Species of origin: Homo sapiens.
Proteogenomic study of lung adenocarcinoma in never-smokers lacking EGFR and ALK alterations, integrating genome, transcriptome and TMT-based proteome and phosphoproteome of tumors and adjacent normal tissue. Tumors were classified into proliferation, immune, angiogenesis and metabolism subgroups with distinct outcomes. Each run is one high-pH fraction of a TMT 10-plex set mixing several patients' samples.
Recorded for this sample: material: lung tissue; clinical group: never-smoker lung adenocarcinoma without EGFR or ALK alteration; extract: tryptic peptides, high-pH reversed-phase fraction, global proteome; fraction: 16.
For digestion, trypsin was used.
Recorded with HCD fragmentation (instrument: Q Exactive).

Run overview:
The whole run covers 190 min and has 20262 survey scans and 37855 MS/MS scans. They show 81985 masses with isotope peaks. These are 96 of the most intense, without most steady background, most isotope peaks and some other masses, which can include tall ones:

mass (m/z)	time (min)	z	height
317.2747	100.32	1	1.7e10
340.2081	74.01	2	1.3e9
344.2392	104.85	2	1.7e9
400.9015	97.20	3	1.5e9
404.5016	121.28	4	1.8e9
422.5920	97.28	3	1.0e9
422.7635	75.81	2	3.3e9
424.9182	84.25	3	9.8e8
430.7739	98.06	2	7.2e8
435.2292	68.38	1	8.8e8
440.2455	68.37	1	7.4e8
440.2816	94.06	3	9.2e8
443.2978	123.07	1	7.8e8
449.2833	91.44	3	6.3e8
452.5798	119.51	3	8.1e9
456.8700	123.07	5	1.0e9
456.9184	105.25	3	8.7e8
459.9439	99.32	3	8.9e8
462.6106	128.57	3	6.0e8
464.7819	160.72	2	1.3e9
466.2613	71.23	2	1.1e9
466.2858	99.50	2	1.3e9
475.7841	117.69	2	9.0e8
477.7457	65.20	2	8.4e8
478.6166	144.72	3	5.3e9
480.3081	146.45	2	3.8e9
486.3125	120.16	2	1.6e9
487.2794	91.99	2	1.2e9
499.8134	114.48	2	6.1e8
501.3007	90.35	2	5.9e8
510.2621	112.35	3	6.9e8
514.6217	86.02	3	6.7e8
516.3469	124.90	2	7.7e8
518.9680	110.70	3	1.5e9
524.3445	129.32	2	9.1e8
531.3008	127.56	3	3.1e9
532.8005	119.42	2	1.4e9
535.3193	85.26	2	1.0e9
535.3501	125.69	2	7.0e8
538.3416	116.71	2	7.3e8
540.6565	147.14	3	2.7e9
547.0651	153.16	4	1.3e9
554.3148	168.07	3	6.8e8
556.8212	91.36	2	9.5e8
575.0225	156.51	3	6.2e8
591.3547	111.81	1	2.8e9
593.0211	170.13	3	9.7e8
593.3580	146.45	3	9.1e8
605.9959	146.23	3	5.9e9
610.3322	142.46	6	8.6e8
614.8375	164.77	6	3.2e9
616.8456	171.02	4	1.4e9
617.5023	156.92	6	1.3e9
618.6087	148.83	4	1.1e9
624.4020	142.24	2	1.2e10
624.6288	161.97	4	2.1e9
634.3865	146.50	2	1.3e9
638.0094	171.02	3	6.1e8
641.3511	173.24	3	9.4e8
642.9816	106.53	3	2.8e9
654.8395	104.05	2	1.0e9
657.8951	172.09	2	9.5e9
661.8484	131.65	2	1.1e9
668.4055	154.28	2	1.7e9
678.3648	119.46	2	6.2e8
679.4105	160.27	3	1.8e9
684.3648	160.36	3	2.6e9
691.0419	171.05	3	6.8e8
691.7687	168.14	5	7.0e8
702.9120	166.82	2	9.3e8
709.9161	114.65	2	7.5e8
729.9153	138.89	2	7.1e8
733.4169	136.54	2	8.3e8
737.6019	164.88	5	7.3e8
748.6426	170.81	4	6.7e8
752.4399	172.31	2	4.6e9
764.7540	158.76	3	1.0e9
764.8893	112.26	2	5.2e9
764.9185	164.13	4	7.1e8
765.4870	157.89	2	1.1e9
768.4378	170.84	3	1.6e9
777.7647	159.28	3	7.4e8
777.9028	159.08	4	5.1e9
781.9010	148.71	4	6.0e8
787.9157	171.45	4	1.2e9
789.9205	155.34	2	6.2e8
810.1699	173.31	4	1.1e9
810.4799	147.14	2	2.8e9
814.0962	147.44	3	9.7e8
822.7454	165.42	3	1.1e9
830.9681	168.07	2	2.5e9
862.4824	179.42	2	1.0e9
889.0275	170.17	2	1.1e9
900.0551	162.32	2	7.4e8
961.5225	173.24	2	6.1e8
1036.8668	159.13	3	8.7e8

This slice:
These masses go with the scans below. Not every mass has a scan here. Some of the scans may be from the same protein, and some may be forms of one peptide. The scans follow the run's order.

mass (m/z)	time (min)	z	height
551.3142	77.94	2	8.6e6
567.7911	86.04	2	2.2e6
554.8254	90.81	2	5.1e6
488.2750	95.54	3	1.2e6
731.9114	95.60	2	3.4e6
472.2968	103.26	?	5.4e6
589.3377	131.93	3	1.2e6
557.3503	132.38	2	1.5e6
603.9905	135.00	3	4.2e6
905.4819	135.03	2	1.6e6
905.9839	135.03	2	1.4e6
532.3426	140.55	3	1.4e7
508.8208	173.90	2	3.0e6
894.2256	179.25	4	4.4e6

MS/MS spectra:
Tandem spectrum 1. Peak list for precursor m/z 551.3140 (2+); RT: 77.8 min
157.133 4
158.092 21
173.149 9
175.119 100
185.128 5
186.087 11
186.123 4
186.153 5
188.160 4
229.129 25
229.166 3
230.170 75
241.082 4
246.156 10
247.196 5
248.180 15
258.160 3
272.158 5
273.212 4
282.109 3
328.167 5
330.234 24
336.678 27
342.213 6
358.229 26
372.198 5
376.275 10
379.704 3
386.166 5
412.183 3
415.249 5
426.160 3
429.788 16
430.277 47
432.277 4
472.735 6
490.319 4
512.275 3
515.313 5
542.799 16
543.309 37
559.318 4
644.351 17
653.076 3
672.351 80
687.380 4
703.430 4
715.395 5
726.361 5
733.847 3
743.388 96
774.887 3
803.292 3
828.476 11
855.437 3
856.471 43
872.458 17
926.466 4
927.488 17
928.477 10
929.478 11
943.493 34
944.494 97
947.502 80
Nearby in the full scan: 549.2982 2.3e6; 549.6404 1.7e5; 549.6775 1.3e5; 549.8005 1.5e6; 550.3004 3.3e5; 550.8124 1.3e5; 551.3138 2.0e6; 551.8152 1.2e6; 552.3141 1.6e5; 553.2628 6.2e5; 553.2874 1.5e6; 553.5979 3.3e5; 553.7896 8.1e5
Assigned peaks:
mz,ion
175.12,y1
743.39,b5
672.35,b4
230.17,whole tag
430.28,y4
856.47,b6
543.31,b3
358.23,b1
229.13,y2-NH3
330.23,a1
158.09,y1-NH3
542.80,parent-NH3++
186.09,internal-GQ
828.48,a6
246.16,y2
342.21,y3-NH3
386.17,internal-GQEA
185.13,internal-AL
715.40,a5
415.25,b2
515.31,a3
726.36,b5-NH3
687.38,y6
157.13,internal-AL-CO
559.32,y5
Interpretation: [TMT6plex]-QGQEALAR - 99%

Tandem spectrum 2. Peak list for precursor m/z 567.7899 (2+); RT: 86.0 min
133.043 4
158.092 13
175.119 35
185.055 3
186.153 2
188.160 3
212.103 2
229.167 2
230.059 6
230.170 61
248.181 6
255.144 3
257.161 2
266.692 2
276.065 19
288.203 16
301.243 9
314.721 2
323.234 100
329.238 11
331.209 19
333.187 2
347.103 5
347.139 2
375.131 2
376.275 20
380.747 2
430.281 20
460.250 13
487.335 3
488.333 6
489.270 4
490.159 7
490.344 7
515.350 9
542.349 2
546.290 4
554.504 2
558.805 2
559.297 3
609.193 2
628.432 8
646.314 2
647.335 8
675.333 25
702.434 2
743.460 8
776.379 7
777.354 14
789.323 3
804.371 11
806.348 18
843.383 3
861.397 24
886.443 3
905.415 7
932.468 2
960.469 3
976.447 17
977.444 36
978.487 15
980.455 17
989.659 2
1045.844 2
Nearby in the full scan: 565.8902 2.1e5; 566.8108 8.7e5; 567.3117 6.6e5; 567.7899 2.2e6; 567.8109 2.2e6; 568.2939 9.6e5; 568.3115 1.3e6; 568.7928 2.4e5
Assigned peaks:
mz,ion
230.17,whole tag
175.12,y1
675.33,b4
861.40,b6
331.21,y3
806.35,y7
460.25,y4
158.09,y1-NH3
804.37,b5
329.24,b1
301.24,a1
647.34,a4
776.38,a5
347.10,internal-C[Carbamidomethyl]GE
133.04,Imm-C(cam)
489.27,b2
546.29,b3
843.38,b6-H2O
960.47,b7
789.32,y7-NH3
646.31,y6
932.47,a7
257.16,y2-NH3
Interpretation: [TMT6plex]-VC[Carbamidomethyl]GEEGVR - 99%

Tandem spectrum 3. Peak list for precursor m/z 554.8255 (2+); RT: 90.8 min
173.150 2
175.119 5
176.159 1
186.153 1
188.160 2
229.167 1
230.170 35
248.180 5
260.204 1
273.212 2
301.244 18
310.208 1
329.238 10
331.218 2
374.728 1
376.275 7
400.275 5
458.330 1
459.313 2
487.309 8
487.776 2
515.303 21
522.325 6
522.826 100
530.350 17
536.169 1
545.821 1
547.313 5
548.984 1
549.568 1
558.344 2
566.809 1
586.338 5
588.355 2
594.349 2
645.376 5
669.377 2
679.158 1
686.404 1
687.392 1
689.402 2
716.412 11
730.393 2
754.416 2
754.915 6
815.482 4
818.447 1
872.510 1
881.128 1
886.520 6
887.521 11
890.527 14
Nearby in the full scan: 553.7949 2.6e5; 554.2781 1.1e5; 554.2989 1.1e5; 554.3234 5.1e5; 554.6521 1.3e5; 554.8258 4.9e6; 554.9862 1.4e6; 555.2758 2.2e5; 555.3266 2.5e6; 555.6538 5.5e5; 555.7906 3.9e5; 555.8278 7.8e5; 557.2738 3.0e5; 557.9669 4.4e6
Assigned peaks: no ion series assigned
Interpretation: unassigned

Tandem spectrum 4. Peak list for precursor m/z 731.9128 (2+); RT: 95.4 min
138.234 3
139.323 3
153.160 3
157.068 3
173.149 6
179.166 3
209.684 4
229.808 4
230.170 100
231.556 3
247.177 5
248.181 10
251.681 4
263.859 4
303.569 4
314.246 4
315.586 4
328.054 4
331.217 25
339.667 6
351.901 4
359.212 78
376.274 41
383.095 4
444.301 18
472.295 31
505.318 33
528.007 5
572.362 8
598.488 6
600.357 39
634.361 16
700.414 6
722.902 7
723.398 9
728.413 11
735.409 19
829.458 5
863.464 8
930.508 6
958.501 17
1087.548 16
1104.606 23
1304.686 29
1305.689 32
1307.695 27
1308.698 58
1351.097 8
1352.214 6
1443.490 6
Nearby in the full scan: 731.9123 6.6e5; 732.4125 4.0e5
Assigned peaks:
mz,ion
230.17,whole tag
359.21,b1
376.27,y1
600.36,b3
505.32,y2
472.30,b2
331.22,a1
1104.61,y7
735.41,y4
444.30,a2
958.50,b6
634.36,y3
1087.55,b7
728.41,b4
723.40,parent-NH3++
863.46,y5
572.36,a3
722.90,parent-H2O++
930.51,a6
700.41,a4
829.46,b5
Interpretation: [TMT6plex]-EIQQTEEK[TMT6plex] - 99%

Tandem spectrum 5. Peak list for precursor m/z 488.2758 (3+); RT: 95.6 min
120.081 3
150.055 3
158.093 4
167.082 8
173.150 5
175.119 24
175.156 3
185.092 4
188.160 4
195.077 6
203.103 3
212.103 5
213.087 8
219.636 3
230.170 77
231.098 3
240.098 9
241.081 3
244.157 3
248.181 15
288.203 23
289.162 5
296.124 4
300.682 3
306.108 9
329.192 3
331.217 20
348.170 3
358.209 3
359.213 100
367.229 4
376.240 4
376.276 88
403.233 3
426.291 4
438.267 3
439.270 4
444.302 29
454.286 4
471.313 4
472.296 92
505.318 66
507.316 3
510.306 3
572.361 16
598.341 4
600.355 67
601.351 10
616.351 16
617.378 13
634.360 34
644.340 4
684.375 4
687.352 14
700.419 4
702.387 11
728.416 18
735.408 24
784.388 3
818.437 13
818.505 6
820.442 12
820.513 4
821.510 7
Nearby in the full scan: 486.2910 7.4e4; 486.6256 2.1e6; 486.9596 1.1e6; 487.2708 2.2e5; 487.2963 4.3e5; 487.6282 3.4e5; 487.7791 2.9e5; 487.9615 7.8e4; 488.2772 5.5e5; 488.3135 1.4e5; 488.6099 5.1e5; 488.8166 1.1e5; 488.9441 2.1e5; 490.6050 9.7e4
The same neutral mass as scan 4, at another charge and at about the same time. Recurring here: that scan's b1, b2, b3, b4, y1, y2, y3 and y4.
Assigned peaks:
mz,ion
359.21,b1
472.30,b2
376.28,y1
230.17,whole tag
600.36,b3
505.32,y2
634.36,y3
444.30,a2
735.41,y4
331.22,a1
728.42,b4
572.36,a3
616.35,y3-H2O
213.09,internal-TE-H2O
700.42,a4
454.29,b2-H2O
244.16,y2-H2O++
231.10,internal-TE
203.10,internal-TE-CO
Interpretation: [TMT6plex]-EIQQTEEK[TMT6plex] - 99%

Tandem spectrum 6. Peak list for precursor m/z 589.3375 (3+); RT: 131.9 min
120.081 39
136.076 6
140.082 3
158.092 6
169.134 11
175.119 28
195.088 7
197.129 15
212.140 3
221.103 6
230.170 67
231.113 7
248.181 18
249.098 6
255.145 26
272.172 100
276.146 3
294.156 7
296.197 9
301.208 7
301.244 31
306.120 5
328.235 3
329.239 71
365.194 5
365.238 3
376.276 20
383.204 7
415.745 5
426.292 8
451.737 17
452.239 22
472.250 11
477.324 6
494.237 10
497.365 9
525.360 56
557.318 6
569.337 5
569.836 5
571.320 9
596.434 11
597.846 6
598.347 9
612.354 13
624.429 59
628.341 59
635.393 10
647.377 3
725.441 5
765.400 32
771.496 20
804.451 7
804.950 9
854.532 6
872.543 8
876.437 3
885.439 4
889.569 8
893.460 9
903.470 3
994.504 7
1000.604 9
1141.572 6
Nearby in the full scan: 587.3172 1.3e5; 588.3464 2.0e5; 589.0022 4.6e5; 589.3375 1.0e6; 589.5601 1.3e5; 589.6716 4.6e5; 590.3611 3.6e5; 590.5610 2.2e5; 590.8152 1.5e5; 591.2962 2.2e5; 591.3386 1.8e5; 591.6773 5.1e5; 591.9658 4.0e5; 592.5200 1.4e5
Assigned peaks:
mz,ion
272.17,y2
329.24,b1
230.17,whole tag
624.43,b4
628.34,y6
525.36,b3
120.08,Imm-F
765.40,y7
301.24,a1
175.12,y1
255.15,y2-NH3
771.50,b5
197.13,internal-PV
169.13,internal-PV-CO
472.25,y4
596.43,a4
893.46,y8
598.35,b9++ M+1
296.20,internal-PVV
497.37,a3
1000.60,b7
571.32,y5
872.54,b6
426.29,b2
383.20,y7++
994.50,y9
195.09,internal-HG
294.16,internal-HGV
854.53,b6-H2O
158.09,y1-NH3
597.85,b9++
1141.57,y10
569.84,b8++ M+1
365.19,internal-HGVA
569.34,b8++
876.44,y8-NH3
647.38,b10++
Interpretation: [TMT6plex]-VPVVFTQHGVAEPR via the M+1 peak - 99%

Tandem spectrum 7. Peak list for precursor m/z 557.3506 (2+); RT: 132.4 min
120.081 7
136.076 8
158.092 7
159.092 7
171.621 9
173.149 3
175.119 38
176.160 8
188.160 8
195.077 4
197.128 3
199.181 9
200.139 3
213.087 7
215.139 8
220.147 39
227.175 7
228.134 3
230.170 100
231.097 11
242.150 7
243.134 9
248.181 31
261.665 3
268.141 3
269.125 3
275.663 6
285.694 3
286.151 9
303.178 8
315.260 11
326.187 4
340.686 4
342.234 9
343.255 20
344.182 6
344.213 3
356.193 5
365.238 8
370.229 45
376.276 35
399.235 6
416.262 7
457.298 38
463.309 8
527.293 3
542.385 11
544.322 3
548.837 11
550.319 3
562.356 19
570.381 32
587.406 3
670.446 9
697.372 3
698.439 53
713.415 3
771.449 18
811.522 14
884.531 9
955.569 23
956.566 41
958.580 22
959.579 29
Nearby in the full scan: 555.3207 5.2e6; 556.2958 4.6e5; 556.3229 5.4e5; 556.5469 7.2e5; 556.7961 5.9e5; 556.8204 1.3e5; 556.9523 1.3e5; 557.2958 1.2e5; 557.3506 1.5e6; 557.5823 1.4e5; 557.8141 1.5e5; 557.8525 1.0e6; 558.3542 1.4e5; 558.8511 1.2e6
Assigned peaks:
mz,ion
230.17,whole tag
698.44,b4
457.30,b2
175.12,y1
570.38,b3
343.26,b1
771.45,y6
811.52,b5
315.26,a1
542.39,a3
548.84,parent-NH3++
670.45,a4
286.15,y2-NH3
303.18,y2
158.09,y1-NH3
416.26,y3
399.24,y3-NH3
356.19,internal-NLQ
527.29,y4-NH3
544.32,y4
Interpretation: [TMT6plex]-LNLQLQR - 99%

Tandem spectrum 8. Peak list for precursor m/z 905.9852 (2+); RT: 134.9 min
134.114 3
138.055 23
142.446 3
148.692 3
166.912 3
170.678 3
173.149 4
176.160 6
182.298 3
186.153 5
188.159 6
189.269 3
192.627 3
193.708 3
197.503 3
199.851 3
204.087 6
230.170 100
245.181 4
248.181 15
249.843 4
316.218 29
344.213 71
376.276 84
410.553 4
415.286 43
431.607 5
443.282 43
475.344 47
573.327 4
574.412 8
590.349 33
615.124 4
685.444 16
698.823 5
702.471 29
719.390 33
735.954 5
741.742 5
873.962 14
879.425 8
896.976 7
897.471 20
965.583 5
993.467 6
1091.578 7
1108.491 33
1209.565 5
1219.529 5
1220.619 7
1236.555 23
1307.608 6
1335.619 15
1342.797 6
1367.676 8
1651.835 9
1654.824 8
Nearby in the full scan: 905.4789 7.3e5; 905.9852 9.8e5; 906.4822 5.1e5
Assigned peaks:
mz,ion
230.17,whole tag
376.28,y1
344.21,b1
475.34,y2
443.28,b2
415.29,a2
1108.49,b7
590.35,b3
719.39,b4
316.22,a1
702.47,y4
1236.56,b8
897.47,parent-NH3++ M+1
685.44,y4-NH3
1335.62,b9
1367.68,y9
574.41,y3
879.43,b5
1220.62,y8
896.98,parent-NH3++
1091.58,y7
993.47,b6
1219.53,b8-NH3
573.33,b3-NH3
Interpretation: [TMT6plex]-NVFEC[Carbamidomethyl]NDQVVK[TMT6plex] via the M+1 peak - 99%

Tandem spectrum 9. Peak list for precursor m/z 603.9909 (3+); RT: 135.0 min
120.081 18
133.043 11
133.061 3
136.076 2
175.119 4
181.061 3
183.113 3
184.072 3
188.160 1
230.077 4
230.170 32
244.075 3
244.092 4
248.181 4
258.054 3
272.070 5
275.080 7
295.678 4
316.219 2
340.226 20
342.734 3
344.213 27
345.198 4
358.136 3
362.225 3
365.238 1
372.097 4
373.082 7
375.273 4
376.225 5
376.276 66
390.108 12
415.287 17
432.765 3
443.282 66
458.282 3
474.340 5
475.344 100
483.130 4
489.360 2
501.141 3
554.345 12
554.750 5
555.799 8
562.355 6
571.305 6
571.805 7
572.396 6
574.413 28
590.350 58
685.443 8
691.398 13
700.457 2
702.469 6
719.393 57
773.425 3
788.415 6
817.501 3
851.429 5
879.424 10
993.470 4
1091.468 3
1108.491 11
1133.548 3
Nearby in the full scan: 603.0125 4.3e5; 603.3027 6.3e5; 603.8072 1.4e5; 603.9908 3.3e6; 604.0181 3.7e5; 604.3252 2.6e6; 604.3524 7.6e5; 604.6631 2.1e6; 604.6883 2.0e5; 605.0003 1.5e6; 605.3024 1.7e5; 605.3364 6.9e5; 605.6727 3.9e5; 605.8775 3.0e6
Assigned peaks:
mz,ion
475.34,y2
376.28,y1
443.28,b2
590.35,b3
719.39,b4
230.17,whole tag
574.41,y3
344.21,b1
120.08,Imm-F
415.29,a2
691.40,a4
390.11,internal-C[Carbamidomethyl]ND
1108.49,b7
133.04,Imm-C(cam)
879.42,b5
685.44,y4-NH3
275.08,internal-C[Carbamidomethyl]N
702.47,y4
562.36,a3
851.43,a5
244.09,internal-DQ
230.08,internal-ND
993.47,b6
358.14,internal-NDQ
1091.47,b7-NH3
817.50,y5
316.22,a1
Interpretation: [TMT6plex]-NVFEC[Carbamidomethyl]NDQVVK[TMT6plex] - 99%

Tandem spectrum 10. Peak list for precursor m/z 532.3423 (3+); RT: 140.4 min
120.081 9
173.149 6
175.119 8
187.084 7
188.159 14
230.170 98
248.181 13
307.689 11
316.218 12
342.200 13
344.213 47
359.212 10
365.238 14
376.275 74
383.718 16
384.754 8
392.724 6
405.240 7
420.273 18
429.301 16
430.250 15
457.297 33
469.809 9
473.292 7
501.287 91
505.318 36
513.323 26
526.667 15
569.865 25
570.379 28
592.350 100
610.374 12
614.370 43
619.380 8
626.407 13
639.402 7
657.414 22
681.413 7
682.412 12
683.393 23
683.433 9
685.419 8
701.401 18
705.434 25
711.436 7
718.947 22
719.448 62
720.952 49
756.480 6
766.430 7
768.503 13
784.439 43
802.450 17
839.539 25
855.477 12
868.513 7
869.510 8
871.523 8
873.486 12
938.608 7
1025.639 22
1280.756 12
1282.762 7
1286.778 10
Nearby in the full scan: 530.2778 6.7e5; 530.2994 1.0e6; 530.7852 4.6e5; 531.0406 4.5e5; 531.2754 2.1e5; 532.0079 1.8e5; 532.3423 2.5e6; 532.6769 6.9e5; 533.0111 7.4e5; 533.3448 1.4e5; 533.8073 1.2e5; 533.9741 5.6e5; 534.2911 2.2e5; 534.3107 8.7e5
Assigned peaks:
mz,ion
230.17,whole tag
376.28,y1
344.21,b1
457.30,b2
570.38,b3
513.32,y4++
569.87,y5++
1025.64,y4
429.30,a2
526.67,parent-NH3+++
626.41,y6++
316.22,a1
610.37,b6++
681.41,b4-H2O
Interpretation: [TMT6plex]-NLLEK[TMT6plex]YK[TMT6plex] - 95%

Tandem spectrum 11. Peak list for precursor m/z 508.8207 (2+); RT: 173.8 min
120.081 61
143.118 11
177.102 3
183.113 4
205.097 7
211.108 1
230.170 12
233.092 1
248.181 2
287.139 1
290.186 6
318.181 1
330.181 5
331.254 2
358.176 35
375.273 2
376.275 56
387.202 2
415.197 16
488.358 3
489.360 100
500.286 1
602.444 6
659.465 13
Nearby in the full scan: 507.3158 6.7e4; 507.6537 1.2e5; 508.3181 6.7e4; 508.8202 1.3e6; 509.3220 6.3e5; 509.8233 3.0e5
Assigned peaks:
mz,ion
489.36,y2
120.08,Imm-F
376.28,y1
358.18,b3
415.20,b4
659.47,y4
230.17,whole tag
205.10,internal-FG
602.44,y3
330.18,a3
183.11,a2
177.10,internal-FG-CO
387.20,a4
318.18,internal-FGL
211.11,b2
Interpretation: [Acetyl]-PAFGLLK[TMT6plex] - 40%; or [Acetyl]-PAFLGLK[TMT6plex] - 35%; or anything else - 25%

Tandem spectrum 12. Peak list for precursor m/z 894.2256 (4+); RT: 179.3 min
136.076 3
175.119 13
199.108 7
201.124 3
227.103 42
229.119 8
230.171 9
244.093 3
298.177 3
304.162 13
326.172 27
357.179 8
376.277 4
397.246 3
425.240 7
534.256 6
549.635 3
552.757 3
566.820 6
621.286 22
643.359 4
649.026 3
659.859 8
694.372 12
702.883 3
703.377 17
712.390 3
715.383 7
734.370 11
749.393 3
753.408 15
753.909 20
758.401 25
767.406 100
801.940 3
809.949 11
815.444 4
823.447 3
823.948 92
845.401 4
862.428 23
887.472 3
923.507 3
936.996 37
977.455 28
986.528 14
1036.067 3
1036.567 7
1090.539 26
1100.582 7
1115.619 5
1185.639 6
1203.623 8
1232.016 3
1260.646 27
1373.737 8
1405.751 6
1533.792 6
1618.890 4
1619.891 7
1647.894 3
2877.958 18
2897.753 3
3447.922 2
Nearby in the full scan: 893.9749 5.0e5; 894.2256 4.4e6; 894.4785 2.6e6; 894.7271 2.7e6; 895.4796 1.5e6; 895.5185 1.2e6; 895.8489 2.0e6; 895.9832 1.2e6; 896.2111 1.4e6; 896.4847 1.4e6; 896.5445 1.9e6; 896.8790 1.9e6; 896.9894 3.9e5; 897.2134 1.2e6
Assigned peaks:
mz,ion
767.41,b11++
823.95,b12++
227.10,internal-PE
937.00,b14++
977.46,y8
1260.65,y11
326.17,internal-PEV
1090.54,y9
758.40,b11-H2O++
862.43,y7
621.29,y5
703.38,b10++
986.53,b15++
175.12,y1
304.16,y2
694.37,b10-H2O++
734.37,y6
230.17,whole tag
229.12,internal-EV
659.86,b9++
1373.74,y12
357.18,internal-LDQ
1203.62,y10
1036.57,b16++ M+1
199.11,internal-PE-CO
425.24,internal-PEVV
1100.58,b17++
566.82,b8++
1185.64,b19++
1405.75,b10
1533.79,b11
534.26,y4
845.40,y7-NH3
244.09,internal-DQ
136.08,Imm-Y
1036.07,b16++
201.12,internal-VT
Interpretation: [TMT6plex]-SYRPAQVTWSQLPEVVELGILDQLSTEER via the M+1 peak - 99%

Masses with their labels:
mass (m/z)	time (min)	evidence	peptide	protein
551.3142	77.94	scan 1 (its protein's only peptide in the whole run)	[TMT6plex]-QGQEALAR	TBCC (rests on one peptide)
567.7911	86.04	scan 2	[TMT6plex]-VC[Carbamidomethyl]GEEGVR	EPS8L2
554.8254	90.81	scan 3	not assigned	-
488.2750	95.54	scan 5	[TMT6plex]-EIQQTEEK[TMT6plex]	VAV1
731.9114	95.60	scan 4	[TMT6plex]-EIQQTEEK[TMT6plex]	VAV1
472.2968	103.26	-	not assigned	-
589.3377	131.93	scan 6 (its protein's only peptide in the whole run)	[TMT6plex]-VPVVFTQHGVAEPR via the M+1 peak	VPS13D (rests on one peptide)
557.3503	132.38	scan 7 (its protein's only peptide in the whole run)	[TMT6plex]-LNLQLQR	VPS13D (rests on one peptide)
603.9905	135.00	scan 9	[TMT6plex]-NVFEC[Carbamidomethyl]NDQVVK[TMT6plex]	ITGAM
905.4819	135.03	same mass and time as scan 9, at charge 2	[TMT6plex]-NVFEC[Carbamidomethyl]NDQVVK[TMT6plex]	ITGAM
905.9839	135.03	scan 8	[TMT6plex]-NVFEC[Carbamidomethyl]NDQVVK[TMT6plex] via the M+1 peak	ITGAM
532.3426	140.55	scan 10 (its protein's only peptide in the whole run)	[TMT6plex]-NLLEK[TMT6plex]YK[TMT6plex]	POP1 (rests on one peptide)
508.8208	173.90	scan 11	[Acetyl]-PAFGLLK[TMT6plex] (only a guess)	-
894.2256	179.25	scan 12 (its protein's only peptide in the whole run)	[TMT6plex]-SYRPAQVTWSQLPEVVELGILDQLSTEER via the M+1 peak	ARHGEF16 (rests on one peptide)

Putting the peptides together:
- Scans 6 and 7: 2 peptides of Intermembrane lipid transfer protein VPS13D (VPS13D, Q5THJ4). These scans cover residues 499-505 and 3525-3538 of its 4388 residues.